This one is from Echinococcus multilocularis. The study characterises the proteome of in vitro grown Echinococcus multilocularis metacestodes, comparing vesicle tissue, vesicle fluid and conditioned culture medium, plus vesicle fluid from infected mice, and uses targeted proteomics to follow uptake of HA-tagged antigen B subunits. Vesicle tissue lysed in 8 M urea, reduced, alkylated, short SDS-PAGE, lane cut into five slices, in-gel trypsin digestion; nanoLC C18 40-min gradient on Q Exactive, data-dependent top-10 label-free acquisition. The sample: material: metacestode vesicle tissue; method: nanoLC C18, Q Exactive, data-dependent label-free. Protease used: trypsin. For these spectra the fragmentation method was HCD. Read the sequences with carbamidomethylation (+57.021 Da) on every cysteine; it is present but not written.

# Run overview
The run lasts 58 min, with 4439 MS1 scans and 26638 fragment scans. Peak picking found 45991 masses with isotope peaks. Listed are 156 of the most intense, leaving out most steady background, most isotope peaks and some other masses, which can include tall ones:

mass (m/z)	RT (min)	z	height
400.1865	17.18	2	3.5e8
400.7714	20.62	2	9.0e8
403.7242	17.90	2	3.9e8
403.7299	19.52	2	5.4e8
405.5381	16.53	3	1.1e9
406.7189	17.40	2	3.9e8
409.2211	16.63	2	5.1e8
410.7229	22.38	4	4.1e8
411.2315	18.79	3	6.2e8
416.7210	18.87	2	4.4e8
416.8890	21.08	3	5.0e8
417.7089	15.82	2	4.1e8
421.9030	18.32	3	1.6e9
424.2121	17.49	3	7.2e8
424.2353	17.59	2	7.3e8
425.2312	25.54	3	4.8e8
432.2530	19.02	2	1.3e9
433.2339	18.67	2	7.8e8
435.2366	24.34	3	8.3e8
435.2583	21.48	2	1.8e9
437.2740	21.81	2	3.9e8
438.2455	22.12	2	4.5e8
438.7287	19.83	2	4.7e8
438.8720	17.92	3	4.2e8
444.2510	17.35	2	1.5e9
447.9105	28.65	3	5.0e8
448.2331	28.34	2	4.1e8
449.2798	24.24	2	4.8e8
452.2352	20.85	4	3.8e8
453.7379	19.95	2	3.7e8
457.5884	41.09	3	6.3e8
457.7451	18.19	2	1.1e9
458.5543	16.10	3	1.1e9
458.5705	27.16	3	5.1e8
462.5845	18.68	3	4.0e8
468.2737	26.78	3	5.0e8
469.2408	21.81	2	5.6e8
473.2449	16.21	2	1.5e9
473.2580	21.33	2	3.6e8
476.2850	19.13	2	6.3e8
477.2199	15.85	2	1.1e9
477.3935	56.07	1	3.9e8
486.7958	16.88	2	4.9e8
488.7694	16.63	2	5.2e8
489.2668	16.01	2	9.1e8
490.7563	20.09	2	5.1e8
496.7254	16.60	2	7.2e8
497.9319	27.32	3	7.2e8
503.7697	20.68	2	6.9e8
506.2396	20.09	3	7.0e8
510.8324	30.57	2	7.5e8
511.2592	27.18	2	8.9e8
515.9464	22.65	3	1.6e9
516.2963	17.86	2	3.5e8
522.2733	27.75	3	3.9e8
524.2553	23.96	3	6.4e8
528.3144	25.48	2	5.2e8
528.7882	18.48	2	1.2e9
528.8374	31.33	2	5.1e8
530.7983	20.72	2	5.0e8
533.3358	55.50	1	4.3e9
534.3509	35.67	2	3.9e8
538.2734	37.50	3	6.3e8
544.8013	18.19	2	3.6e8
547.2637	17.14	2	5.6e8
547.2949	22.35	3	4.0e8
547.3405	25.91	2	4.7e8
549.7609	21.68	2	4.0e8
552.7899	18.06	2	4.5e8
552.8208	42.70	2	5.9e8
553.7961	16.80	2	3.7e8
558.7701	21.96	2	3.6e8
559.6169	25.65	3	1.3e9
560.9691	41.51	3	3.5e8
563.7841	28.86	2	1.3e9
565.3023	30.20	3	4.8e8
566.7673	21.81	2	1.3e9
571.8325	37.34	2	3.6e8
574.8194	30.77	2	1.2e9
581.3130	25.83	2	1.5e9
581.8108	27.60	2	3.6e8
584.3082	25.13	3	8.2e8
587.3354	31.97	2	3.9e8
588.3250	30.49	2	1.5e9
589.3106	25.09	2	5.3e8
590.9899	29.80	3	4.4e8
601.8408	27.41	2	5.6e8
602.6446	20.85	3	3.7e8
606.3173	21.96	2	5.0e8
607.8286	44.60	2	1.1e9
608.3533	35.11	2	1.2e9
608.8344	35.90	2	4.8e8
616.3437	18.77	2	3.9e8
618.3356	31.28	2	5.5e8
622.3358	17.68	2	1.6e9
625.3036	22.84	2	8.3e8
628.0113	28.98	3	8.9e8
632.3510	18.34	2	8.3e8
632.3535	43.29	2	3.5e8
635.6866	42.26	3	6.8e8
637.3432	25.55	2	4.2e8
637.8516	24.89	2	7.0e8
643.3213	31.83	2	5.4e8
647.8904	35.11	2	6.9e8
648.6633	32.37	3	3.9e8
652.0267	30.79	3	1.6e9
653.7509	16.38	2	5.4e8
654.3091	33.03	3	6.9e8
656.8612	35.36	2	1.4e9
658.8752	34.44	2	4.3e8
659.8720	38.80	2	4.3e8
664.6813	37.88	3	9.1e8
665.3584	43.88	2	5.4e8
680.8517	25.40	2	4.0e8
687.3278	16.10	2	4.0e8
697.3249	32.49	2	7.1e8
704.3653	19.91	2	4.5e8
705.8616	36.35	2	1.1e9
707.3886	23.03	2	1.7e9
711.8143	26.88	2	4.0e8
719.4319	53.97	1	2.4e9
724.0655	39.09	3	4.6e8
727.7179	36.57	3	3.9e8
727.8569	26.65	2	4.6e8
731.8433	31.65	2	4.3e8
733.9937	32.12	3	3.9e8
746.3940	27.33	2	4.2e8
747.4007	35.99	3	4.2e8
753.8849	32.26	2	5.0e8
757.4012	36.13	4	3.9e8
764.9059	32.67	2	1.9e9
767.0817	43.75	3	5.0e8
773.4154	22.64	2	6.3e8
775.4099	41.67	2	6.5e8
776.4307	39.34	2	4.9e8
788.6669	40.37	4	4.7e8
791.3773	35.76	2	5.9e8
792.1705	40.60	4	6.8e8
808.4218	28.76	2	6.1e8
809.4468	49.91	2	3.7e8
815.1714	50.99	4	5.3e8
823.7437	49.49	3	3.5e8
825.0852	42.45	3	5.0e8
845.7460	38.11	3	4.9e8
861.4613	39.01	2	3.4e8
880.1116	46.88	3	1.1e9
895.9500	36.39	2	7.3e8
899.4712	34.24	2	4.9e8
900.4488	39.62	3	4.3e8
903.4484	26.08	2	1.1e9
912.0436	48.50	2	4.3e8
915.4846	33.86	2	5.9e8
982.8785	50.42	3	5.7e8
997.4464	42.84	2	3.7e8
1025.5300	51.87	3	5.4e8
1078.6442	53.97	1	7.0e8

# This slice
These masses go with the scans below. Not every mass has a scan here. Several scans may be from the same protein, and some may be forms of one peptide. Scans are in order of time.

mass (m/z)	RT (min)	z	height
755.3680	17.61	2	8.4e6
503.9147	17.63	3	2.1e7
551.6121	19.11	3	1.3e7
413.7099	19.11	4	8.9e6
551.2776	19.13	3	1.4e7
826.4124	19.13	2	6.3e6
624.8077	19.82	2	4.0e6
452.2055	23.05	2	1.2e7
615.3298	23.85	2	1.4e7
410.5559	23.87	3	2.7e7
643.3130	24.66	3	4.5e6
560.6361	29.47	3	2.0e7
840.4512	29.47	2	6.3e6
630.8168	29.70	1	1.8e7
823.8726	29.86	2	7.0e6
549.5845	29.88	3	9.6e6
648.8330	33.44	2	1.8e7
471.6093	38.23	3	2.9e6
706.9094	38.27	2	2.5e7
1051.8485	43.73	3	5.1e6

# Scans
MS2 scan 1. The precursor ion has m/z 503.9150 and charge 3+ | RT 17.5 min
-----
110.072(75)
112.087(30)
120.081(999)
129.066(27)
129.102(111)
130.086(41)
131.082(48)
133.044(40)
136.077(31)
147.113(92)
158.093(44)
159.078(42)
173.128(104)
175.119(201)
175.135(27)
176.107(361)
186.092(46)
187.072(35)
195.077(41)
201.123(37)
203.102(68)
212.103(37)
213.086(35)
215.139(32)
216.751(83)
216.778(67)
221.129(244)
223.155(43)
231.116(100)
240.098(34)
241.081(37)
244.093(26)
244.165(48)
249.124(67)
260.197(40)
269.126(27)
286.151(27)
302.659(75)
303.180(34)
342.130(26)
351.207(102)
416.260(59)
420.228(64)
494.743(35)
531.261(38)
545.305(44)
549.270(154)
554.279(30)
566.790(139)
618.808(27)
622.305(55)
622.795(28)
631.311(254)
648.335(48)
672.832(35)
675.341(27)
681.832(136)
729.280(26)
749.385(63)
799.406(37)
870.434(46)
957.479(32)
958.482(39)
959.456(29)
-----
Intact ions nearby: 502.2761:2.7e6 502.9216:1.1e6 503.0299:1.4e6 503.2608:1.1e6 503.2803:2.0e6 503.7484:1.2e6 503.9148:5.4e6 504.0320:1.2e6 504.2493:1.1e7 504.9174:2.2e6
Peak annotations: 112.087 [imm(R-NH3)] | 120.081 [imm(F)] | 131.082 [internal GT-CO] | 158.093 [y1-NH3+] | 159.078 [internal GT] | 175.119 [y1+] | 187.072 [internal EG] | 221.129 [a2+] | 231.116 [b2-H2O+] | 249.124 [b2+] | 286.151 [y2-NH3+] | 303.180 [y2+] | 351.207 [y5++] | 416.260 [y3+] | 545.305 [y4+] | 566.790 [y10++] | 622.305 [y11-H2O++] | 622.795 [y11-NH3++] | 631.311 [y11++] | 672.832 [y12-H2O++] | 681.832 [y12++] | 799.406 [y6-NH3+] | 957.479 [y8-NH3+]
Best hit: FTEGTSADREIQR (secure)
Protein: 26s protease regulatory subunit s10b (EmuJ_000440700, A0A068XY68)

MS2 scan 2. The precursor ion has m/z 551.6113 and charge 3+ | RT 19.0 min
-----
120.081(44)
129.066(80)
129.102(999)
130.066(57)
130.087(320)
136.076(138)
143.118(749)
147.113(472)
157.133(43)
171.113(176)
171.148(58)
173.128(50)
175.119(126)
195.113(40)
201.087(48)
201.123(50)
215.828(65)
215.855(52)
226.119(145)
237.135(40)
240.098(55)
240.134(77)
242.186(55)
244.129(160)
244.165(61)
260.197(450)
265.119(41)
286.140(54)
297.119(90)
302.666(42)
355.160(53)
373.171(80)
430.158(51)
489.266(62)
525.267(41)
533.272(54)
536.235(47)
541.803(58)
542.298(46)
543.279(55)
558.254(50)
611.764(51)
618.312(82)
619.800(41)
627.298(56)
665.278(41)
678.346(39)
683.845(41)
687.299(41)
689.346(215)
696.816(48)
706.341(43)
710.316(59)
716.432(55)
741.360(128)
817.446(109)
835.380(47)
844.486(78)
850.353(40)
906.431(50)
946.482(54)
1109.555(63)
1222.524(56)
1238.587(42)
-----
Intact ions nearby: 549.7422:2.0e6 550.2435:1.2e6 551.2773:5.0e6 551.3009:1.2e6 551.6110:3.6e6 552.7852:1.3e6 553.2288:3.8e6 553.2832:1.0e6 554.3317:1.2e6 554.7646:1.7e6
Peak annotations: 129.102 [y1-H2O+] | 130.087 [y1-NH3+] | 136.076 [imm(Y)] | 143.118 [a2+] | 147.113 [y1+] | 171.113 [b2+] | 201.087 [internal AE] | 242.186 [y2-H2O+] | 244.129 [internal DK] | 260.197 [y2+] | 286.140 [b3+] | 355.160 [internal DKE-H2O] | 373.171 [internal DKE] | 430.158 [internal AEND] | 489.266 [y4+] | 525.267 [b5-H2O+] | 536.235 [internal DKEY] | 543.279 [b5+] | 618.312 [y5+] | 619.800 [y10++] | 678.346 [a6+] | 683.845 [y11++] | 689.346 [y6+] | 696.816 [b12++] | 706.341 [b6+] | 741.360 [y12++] | 817.446 [y7+] | 835.380 [b7+] | 946.482 [y8+] | 1109.555 [y9+] | 1238.587 [y10+]
Best hit: AVDKEYEKAENDLK isolated at M+1 (secure)
Protein: 26s protease regulatory subunit s10b (EmuJ_000440700, A0A068XY68)

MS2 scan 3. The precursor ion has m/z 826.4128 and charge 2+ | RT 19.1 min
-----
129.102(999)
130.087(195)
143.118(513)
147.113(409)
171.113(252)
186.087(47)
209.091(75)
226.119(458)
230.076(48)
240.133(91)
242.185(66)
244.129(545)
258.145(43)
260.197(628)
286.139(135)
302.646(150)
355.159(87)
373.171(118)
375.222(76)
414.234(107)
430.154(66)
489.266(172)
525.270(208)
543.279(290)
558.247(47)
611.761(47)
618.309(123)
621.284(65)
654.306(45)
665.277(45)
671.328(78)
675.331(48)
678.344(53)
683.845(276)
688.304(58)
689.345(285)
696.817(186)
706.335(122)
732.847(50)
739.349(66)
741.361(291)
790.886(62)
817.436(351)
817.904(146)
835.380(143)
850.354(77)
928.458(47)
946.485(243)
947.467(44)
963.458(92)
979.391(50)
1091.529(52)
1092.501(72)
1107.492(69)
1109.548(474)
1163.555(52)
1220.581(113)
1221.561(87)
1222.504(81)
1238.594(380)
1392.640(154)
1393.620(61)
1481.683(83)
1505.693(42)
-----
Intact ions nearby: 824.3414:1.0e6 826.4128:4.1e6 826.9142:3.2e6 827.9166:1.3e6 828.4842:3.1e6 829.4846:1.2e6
Peak annotations: 129.102 [y1-H2O+] | 130.087 [y1-NH3+] | 143.118 [a2+] | 147.113 [y1+] | 171.113 [b2+] | 230.076 [internal ND] | 242.185 [y2-H2O+] | 244.129 [internal DK] | 258.145 [a3+] | 260.197 [y2+] | 286.139 [b3+] | 355.159 [internal DKE-H2O] | 373.171 [internal DKE] | 375.222 [y3+] | 414.234 [b4+] | 430.154 [internal AEND] | 489.266 [y4+] | 525.270 [b5-H2O+] | 543.279 [b5+] | 618.309 [y5+] | 671.328 [y6-H2O+] | 675.331 [y11-NH3++] | 678.344 [a6+] | 683.845 [y11++] | 688.304 [b12-NH3++] | 689.345 [y6+] | 696.817 [b12++] | 706.335 [b6+] | 732.847 [y12-NH3++] | 741.361 [y12++] | 790.886 [y13++] | 817.436 [y7+] | 817.904 [p-NH3++] | 835.380 [b7+] | 928.458 [y8-H2O+] | 946.485 [y8+] | 1091.529 [y9-H2O+] | 1092.501 [y9-NH3+] | 1109.548 [y9+] | 1163.555 [b10+] | 1220.581 [y10-H2O+] | 1221.561 [y10-NH3+] | 1238.594 [y10+] | 1392.640 [b12+] | 1505.693 [b13+]
Best hit: AVDKEYEKAENDLK (secure)
Protein: 26s protease regulatory subunit s10b (EmuJ_000440700, A0A068XY68)

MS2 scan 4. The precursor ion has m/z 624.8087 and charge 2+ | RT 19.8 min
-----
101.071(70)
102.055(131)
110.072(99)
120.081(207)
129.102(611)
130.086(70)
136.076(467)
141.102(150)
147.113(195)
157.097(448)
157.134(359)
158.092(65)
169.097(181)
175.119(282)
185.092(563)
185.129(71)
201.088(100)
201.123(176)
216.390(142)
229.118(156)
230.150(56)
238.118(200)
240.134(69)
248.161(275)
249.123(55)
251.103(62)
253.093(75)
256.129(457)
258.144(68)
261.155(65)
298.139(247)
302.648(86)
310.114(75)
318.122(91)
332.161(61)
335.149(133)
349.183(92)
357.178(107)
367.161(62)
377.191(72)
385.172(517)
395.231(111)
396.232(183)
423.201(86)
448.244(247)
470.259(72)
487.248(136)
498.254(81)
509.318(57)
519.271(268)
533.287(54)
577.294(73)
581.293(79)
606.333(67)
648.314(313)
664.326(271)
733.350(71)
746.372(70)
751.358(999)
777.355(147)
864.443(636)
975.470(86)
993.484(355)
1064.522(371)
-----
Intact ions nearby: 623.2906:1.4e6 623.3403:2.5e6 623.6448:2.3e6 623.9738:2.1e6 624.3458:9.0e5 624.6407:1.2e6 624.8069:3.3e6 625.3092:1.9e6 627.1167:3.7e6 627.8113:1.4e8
Peak annotations: 102.055 [imm(E)] | 141.102 [internal PA-CO] | 157.097 [a2+] | 158.092 [y1-NH3+] | 169.097 [internal PA] | 175.119 [y1+] | 185.092 [b2+] | 201.088 [internal AE] | 201.123 [internal IS] | 229.118 [internal EV] | 238.118 [b3-H2O+] | 256.129 [b3+] | 298.139 [internal PAE] | 349.183 [y3+] | 357.178 [a4+] | 367.161 [b4-H2O+] | 385.172 [b4+] | 470.259 [a5+] | 498.254 [b5+] | 577.294 [y5+] | 581.293 [y11++] | 664.326 [y6+] | 733.350 [y7-H2O+] | 751.358 [y7+] | 864.443 [y8+] | 975.470 [y9-H2O+] | 993.484 [y9+] | 1064.522 [y10+]
Best hit: SPAEISSEVSSR (secure)
Protein: Multiple pdz domain protein (EmuJ_001151200, A0A068YKB2)

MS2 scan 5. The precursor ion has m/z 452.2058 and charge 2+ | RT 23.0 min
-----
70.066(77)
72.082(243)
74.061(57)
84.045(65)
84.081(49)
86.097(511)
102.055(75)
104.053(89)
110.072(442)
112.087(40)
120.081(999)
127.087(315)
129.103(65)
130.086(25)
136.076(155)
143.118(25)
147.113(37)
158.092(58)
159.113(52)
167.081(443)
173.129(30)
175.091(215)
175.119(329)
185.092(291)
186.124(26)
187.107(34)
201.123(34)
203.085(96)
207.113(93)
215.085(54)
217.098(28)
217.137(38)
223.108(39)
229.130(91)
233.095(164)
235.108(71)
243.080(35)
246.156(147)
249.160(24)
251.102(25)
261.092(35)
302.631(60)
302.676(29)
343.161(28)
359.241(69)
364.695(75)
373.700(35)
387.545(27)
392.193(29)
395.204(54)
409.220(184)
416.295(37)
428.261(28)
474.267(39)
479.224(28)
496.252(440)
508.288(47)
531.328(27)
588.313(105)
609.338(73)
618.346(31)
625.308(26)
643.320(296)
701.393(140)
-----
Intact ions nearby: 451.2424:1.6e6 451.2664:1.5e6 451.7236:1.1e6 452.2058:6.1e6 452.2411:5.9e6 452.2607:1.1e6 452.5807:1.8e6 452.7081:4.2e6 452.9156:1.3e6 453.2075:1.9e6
Peak annotations: 84.045 [imm(E-H2O)] | 102.055 [a1+] | 104.053 [imm(M)] | 112.087 [imm(R-NH3)] | 120.081 [imm(F)] | 136.076 [imm(Y)] | 158.092 [y1-NH3+] | 175.119 [y1+] | 207.113 [internal FS-CO] | 217.098 [internal FS-H2O] | 223.108 [internal SY-CO] | 229.130 [y2-NH3+] | 233.095 [a2+] | 235.108 [internal FS] | 243.080 [b2-H2O+] | 246.156 [y2+] | 251.102 [internal SY] | 261.092 [b2+] | 392.193 [y3-NH3+] | 409.220 [y3+] | 479.224 [y4-NH3+] | 496.252 [y4+] | 625.308 [y5-H2O+] | 643.320 [y5+]
Best hit: EMFSYAR (secure)
Protein: 26s protease regulatory subunit s10b (EmuJ_000440700, A0A068XY68)
Probably mixed in: AMLNDIAR (2+), giving 203.085 [b2+] | 359.241 [y3+] | 474.267 [y4+] | 588.313 [y5+] | 701.393 [y6+]

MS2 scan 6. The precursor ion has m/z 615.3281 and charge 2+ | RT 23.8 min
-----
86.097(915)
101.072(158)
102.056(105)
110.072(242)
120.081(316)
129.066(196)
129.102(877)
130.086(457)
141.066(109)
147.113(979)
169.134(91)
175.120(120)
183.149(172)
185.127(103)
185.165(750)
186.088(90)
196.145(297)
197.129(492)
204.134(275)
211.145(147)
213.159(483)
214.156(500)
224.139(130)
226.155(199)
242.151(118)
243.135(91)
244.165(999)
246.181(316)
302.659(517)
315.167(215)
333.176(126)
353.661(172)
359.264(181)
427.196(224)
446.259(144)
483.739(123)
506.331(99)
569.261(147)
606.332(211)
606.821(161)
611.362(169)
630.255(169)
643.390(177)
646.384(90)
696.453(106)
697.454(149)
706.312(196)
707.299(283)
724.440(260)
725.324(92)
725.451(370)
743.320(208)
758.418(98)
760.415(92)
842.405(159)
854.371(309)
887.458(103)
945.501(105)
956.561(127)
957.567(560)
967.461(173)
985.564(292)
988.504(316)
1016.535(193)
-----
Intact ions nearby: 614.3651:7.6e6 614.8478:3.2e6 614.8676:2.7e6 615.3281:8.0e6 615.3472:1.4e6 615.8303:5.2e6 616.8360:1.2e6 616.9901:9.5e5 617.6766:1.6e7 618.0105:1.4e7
Peak annotations: 86.097 [imm(L/I)] | 101.072 [a1+] | 102.056 [imm(E)] | 110.072 [imm(H)] | 120.081 [imm(F)] | 129.102 [y1-H2O+] | 130.086 [y1-NH3+] | 147.113 [y1+] | 214.156 [a2+] | 224.139 [b2-H2O+] | 242.151 [b2+] | 246.181 [y2+] | 353.661 [b6-H2O++] | 359.264 [y3+] | 427.196 [b7-H2O++] | 483.739 [b8-H2O++] | 506.331 [y4+] | 569.261 [b5-H2O+] | 606.332 [p-H2O++] | 606.821 [p-NH3++] | 643.390 [y5+] | 706.312 [b6-H2O+] | 707.299 [b6-NH3+] | 758.418 [y6+] | 854.371 [b7-NH3+] | 887.458 [y7+] | 967.461 [b8-NH3+] | 988.504 [y8+]
Best hit: QLTEDHFIVK (secure)
Protein: 26s protease regulatory subunit s10b (EmuJ_000440700, A0A068XY68)
Probably mixed in: VLAGQNSLIEGK (2+), giving 204.134 [y2+] | 213.159 [b2+] | 333.176 [y3+] | 446.259 [y4+] | 760.415 [y7+] | 945.501 [y9+] | 1016.535 [y10+]

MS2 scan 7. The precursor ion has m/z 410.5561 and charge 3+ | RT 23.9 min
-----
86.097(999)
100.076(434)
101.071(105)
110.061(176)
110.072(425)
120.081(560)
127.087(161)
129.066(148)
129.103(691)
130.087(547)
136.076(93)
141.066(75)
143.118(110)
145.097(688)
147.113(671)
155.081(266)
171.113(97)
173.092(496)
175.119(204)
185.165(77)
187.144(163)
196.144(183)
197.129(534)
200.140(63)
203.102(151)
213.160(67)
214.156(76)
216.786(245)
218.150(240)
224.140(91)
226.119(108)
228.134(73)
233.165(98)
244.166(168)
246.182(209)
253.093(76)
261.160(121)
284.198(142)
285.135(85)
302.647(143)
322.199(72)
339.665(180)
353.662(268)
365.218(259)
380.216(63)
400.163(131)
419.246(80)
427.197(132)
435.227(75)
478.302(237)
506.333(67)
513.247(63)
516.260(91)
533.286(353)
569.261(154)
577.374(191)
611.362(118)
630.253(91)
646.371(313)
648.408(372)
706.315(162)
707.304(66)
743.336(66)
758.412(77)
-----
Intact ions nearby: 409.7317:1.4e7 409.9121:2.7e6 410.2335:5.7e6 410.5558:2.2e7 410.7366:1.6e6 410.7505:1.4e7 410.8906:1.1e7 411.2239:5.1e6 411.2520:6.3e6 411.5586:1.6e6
The same neutral mass as scan 6, in a different charge state and at about the same time. Recurring here: scan 6's y1+, y2+, y4+ and y6+.
Peak annotations: 86.097 [imm(L/I)] | 101.071 [a1+] | 110.072 [imm(H)] | 120.081 [imm(F)] | 129.103 [y1-H2O+] | 130.087 [y1-NH3+] | 147.113 [y1+] | 214.156 [a2+] | 224.140 [b2-H2O+] | 246.182 [y2+] | 322.199 [y5++] | 353.662 [b6-H2O++] | 400.163 [internal DHF] | 427.197 [b7-H2O++] | 435.227 [y7-H2O++] | 506.333 [y4+] | 513.247 [internal DHFI] | 569.261 [b5-H2O+] | 706.315 [b6-H2O+] | 707.304 [b6-NH3+] | 758.412 [y6+]
Best hit: QLTEDHFIVK (secure)
Protein: 26s protease regulatory subunit s10b (EmuJ_000440700, A0A068XY68)

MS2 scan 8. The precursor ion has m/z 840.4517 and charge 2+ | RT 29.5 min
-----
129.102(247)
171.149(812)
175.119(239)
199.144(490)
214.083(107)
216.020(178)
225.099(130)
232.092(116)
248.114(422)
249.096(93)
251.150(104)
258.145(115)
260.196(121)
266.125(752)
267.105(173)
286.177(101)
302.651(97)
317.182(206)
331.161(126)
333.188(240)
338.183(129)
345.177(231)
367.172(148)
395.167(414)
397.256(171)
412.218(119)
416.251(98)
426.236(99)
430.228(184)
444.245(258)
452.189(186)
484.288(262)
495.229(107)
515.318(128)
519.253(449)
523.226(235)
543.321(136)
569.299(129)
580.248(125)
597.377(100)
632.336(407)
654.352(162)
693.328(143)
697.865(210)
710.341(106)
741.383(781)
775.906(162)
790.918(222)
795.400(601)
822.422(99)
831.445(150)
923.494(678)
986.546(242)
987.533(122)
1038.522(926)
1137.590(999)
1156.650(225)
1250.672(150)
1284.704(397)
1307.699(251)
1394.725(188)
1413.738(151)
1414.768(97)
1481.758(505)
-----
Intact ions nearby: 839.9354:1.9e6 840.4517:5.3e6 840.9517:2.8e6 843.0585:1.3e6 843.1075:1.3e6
Peak annotations: 171.149 [a2+] | 175.119 [y1+] | 199.144 [b2+] | 214.083 [internal SSG-H2O] | 232.092 [internal SSG] | 258.145 [internal SGI] | 286.177 [b3+] | 331.161 [internal VSSG] | 333.188 [y3+] | 345.177 [internal SSGI] | 412.218 [b5-H2O+] | 430.228 [b5+] | 519.253 [y5+] | 569.299 [y10++] | 632.336 [y6+] | 654.352 [y12++] | 697.865 [y13++] | 741.383 [y14++] | 790.918 [y15++] | 795.400 [y7+] | 831.445 [p-H2O++] | 923.494 [y8+] | 1038.522 [y9+] | 1137.590 [y10+] | 1250.672 [y11+] | 1307.699 [y12+] | 1394.725 [y13+] | 1481.758 [y14+]
Best hit: VVSSGIVDKYIGESAR (secure)
Protein: 26s protease regulatory subunit s10b (EmuJ_000440700, A0A068XY68)
Probably mixed in: GAHEGAGLGNAFLSHIK (2+), giving 260.196 [y2+] | 266.125 [b3+] | 395.167 [b4+] | 397.256 [y3+] | 452.189 [b5+] | 484.288 [y4+] | 523.226 [b6+] | 580.248 [b7+] | 693.328 [b8+] | 986.546 [y9+] | 1156.650 [y11+] | 1284.704 [y13+]

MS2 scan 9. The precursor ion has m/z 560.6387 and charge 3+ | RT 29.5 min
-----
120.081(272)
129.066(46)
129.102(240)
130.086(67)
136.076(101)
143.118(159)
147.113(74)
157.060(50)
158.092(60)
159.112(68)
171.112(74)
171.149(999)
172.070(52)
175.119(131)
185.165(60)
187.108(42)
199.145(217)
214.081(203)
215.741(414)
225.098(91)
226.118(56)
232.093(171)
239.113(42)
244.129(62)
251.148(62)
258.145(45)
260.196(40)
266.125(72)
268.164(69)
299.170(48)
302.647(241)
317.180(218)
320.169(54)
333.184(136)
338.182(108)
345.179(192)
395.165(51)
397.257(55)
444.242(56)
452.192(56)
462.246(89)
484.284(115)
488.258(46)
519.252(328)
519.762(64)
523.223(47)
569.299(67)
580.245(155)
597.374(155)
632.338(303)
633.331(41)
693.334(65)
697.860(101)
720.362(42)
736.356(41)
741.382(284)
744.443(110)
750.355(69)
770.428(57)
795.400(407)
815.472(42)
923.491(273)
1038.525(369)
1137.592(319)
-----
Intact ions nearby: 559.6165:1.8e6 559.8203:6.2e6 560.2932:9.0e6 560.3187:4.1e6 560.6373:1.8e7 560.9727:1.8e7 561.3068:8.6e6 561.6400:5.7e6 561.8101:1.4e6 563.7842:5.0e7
Same neutral mass as scan 8, in a different charge state and at about the same time. The peaks in common include scan 8's y6+, y7+, y8+, y9+, y10+, y10++, y13++ and y14++.
Peak annotations: 136.076 [imm(Y)] | 143.118 [internal GI-CO] | 158.092 [y1-NH3+] | 159.112 [internal VS-CO] | 171.112 [internal GI] | 171.149 [a2+] | 175.119 [y1+] | 187.108 [internal VS] | 199.145 [b2+] | 214.081 [internal SSG-H2O] | 232.093 [internal SSG] | 244.129 [internal DK] | 258.145 [internal SGI] | 268.164 [b3-H2O+] | 333.184 [y3+] | 345.179 [internal SSGI] | 462.246 [y8++] | 519.252 [y5+] | 519.762 [y9++] | 569.299 [y10++] | 632.338 [y6+] | 697.860 [y13++] | 741.382 [y14++] | 795.400 [y7+] | 923.491 [y8+] | 1038.525 [y9+] | 1137.592 [y10+]
Best hit: VVSSGIVDKYIGESAR (secure)
Protein: 26s protease regulatory subunit s10b (EmuJ_000440700, A0A068XY68)

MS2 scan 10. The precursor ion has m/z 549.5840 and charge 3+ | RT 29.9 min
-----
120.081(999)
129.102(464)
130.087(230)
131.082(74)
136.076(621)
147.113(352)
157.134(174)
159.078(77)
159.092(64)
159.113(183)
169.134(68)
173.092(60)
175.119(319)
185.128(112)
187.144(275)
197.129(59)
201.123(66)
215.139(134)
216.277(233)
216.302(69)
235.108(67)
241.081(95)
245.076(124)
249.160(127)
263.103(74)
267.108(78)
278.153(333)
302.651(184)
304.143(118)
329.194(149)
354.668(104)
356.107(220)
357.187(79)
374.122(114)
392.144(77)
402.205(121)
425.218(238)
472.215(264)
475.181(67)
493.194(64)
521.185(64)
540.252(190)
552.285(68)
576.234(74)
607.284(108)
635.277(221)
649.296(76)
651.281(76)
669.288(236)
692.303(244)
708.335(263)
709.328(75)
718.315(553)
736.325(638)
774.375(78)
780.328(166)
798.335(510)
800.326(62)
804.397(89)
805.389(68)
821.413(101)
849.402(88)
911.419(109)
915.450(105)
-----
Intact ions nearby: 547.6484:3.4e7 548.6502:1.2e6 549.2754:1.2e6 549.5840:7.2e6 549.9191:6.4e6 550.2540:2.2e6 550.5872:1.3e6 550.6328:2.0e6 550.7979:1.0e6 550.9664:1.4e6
Peak annotations: 120.081 [imm(F)] | 129.102 [y1-H2O+] | 130.087 [y1-NH3+] | 136.076 [imm(Y)] | 147.113 [y1+] | 173.092 [a2+] | 187.144 [internal TI-CO] | 197.129 [internal TI-H2O] | 215.139 [internal TI] | 235.108 [internal DF-CO] | 245.076 [internal ED] | 263.103 [internal DF] | 278.153 [y2+] | 329.194 [a3+] | 357.187 [b3+] | 392.144 [internal EDF] | 425.218 [y3+] | 472.215 [b4+] | 521.185 [internal EEDF] | 540.252 [y4+] | 607.284 [a5+] | 635.277 [b5+] | 651.281 [y5-H2O+] | 669.288 [y5+] | 718.315 [b6-H2O+] | 736.325 [b6+] | 780.328 [y6-H2O+] | 798.335 [y6+] | 821.413 [a7+] | 849.402 [b7+] | 911.419 [y7+]
Best hit: AERDYTIEEDFMK (secure)
Protein: 26s protease regulatory subunit s10b (EmuJ_000440700, A0A068XY68)

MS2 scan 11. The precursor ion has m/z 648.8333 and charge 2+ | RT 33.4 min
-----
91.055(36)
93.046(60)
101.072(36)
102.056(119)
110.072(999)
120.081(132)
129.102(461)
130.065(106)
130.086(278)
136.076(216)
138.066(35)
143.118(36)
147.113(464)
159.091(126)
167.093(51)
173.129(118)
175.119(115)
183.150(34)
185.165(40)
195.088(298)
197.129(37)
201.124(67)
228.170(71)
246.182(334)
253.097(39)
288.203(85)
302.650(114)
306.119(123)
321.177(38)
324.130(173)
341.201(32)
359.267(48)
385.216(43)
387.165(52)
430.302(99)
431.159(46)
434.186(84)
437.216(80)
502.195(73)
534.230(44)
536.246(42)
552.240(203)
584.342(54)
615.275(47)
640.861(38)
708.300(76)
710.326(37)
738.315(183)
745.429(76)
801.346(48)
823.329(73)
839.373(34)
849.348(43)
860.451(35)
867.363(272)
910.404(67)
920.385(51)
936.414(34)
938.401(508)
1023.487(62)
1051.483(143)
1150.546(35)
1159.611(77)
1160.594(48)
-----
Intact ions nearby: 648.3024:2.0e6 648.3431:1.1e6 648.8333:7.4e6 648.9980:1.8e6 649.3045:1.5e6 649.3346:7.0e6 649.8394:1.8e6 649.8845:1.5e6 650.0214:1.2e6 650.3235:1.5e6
Peak annotations: 102.056 [imm(E)] | 110.072 [imm(H)] | 129.102 [y1-H2O+] | 130.086 [y1-NH3+] | 147.113 [y1+] | 159.091 [imm(W)] | 167.093 [a2+] | 195.088 [b2+] | 228.170 [y2-H2O+] | 246.182 [y2+] | 306.119 [b3-H2O+] | 324.130 [b3+] | 359.267 [y3+] | 387.165 [internal WEA] | 430.302 [y4+] | 431.159 [internal DWE] | 434.186 [b7++] | 437.216 [b4+] | 502.195 [internal DWEA] | 534.230 [b5-H2O+] | 552.240 [b5+] | 710.326 [a6+] | 738.315 [b6+] | 745.429 [y6+] | 839.373 [a7+] | 849.348 [b7-H2O+] | 860.451 [y7+] | 867.363 [b7+] | 910.404 [a8+] | 920.385 [b8-H2O+] | 938.401 [b8+] | 1023.487 [a9+] | 1051.483 [b9+] | 1150.546 [b10+] | 1159.611 [y10+]
Best hit: HGEIDWEAIVK (secure)
Protein: 26s protease regulatory subunit s10b (EmuJ_000440700, A0A068XY68)
Probably mixed in: IKVENPVVELDGDEMTR (3+), giving 175.119 [y1+] | 536.246 [y4+] | 584.342 [b5+] | 708.300 [y6+] | 823.329 [y7+] | 936.414 [y8+]

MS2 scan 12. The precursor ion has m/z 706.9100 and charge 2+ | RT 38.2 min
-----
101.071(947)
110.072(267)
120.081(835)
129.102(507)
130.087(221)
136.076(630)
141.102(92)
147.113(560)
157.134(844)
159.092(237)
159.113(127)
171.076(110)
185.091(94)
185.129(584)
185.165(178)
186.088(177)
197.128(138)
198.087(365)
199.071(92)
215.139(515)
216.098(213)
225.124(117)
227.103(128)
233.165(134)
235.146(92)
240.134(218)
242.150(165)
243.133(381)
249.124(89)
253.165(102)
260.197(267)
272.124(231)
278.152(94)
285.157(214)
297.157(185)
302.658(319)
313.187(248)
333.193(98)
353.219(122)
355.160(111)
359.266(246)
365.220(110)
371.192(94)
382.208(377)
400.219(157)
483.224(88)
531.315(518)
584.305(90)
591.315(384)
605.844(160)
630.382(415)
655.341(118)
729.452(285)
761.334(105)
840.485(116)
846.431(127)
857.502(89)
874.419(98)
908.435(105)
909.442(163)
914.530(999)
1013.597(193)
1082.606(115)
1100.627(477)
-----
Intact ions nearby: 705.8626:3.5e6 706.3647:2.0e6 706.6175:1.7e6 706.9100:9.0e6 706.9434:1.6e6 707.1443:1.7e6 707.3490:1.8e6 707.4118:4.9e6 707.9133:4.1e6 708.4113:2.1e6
Peak annotations: 101.071 [imm(Q)] | 129.102 [y1-H2O+] | 130.087 [y1-NH3+] | 147.113 [y1+] | 157.134 [a2+] | 185.129 [b2+] | 186.088 [internal GQ] | 198.087 [internal QS-H2O] | 216.098 [internal QS] | 242.150 [internal LQ] | 260.197 [y2+] | 272.124 [internal VGD] | 285.157 [internal VGQ] | 313.187 [b3+] | 359.266 [y3+] | 371.192 [internal VVGD] | 382.208 [b4-H2O+] | 400.219 [b4+] | 531.315 [y5+] | 605.844 [y12-H2O++] | 630.382 [y6+] | 729.452 [y7+] | 840.485 [y8-NH3+] | 857.502 [y8+] | 914.530 [y9+] | 1013.597 [y10+] | 1100.627 [y11+]
Best hit: ALQSVGQVVGDVLK (secure)
Protein: 26s protease regulatory subunit s10b (EmuJ_000440700, A0A068XY68)

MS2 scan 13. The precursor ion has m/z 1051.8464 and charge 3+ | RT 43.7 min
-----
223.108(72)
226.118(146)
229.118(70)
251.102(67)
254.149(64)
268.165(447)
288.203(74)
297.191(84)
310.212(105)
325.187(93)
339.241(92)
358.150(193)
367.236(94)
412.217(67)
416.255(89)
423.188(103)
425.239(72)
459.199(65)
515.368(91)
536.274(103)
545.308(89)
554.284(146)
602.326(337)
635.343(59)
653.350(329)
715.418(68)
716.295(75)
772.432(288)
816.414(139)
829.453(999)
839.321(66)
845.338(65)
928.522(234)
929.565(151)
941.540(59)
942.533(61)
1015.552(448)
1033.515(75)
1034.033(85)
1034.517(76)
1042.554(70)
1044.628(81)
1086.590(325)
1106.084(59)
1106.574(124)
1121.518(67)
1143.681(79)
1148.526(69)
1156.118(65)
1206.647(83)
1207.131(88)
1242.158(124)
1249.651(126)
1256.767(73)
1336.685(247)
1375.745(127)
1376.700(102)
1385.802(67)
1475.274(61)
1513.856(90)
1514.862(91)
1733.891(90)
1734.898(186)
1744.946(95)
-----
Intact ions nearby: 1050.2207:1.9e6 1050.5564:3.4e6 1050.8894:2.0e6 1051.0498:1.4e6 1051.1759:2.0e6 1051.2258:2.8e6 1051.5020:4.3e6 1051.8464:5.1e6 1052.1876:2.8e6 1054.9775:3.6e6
Peak annotations: 223.108 [internal SY-CO] | 226.118 [internal PGA] | 229.118 [b2+] | 251.102 [internal SY] | 288.203 [y2+] | 310.212 [internal PLV] | 325.187 [internal PGAV] | 412.217 [internal PGAVS] | 423.188 [b4-H2O+] | 425.239 [internal VDPL] | 536.274 [b5-H2O+] | 545.308 [y4+] | 554.284 [b5+] | 602.326 [y5+] | 635.343 [b6-H2O+] | 653.350 [b6+] | 772.432 [y7+] | 816.414 [b7+] | 829.453 [y8+] | 928.522 [y9+] | 1015.552 [y10+] | 1086.590 [y11+] | 1148.526 [b10+] | 1249.651 [y12+] | 1336.685 [y13+]
Best hit: EVDPLVYNMSVEDPGAVSYASVGGLGEQIR isolated at M+2 (probable)
Protein: 26s protease regulatory subunit s10b (EmuJ_000440700, A0A068XY68)

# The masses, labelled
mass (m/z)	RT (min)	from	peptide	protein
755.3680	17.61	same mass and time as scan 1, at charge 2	FTEGTSADREIQR	26s protease regulatory subunit s10b (A0A068XY68)
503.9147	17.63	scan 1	FTEGTSADREIQR	26s protease regulatory subunit s10b (A0A068XY68)
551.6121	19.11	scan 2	AVDKEYEKAENDLK isolated at M+1	26s protease regulatory subunit s10b (A0A068XY68)
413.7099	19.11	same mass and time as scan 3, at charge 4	AVDKEYEKAENDLK	26s protease regulatory subunit s10b (A0A068XY68)
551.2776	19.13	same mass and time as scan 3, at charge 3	AVDKEYEKAENDLK	26s protease regulatory subunit s10b (A0A068XY68)
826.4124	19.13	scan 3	AVDKEYEKAENDLK	26s protease regulatory subunit s10b (A0A068XY68)
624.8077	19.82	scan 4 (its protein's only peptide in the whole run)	SPAEISSEVSSR	Multiple pdz domain protein (A0A068YKB2) (rests on one peptide)
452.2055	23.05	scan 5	EMFSYAR	26s protease regulatory subunit s10b (A0A068XY68)
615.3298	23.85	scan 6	QLTEDHFIVK	26s protease regulatory subunit s10b (A0A068XY68)
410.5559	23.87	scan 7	QLTEDHFIVK	26s protease regulatory subunit s10b (A0A068XY68)
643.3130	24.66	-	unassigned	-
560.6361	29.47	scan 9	VVSSGIVDKYIGESAR	26s protease regulatory subunit s10b (A0A068XY68)
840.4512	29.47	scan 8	VVSSGIVDKYIGESAR	26s protease regulatory subunit s10b (A0A068XY68)
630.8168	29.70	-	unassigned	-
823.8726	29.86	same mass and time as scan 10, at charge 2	AERDYTIEEDFMK	26s protease regulatory subunit s10b (A0A068XY68)
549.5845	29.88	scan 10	AERDYTIEEDFMK	26s protease regulatory subunit s10b (A0A068XY68)
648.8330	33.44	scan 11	HGEIDWEAIVK	26s protease regulatory subunit s10b (A0A068XY68)
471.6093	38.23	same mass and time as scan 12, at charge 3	ALQSVGQVVGDVLK	26s protease regulatory subunit s10b (A0A068XY68)
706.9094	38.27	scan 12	ALQSVGQVVGDVLK	26s protease regulatory subunit s10b (A0A068XY68)
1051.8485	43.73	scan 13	EVDPLVYNMSVEDPGAVSYASVGGLGEQIR isolated at M+2	26s protease regulatory subunit s10b (A0A068XY68)

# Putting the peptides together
- Scans 1, 2, 3, 5, 6, 7, 8, 9, 10, 11, 12 and 13: 9 peptides of 26s protease regulatory subunit s10b (EmuJ_000440700, A0A068XY68). These scans cover residues 42-79, 121-150, 205-220, 224-230, 250-262, 330-340 and 364-376 of its 396 residues.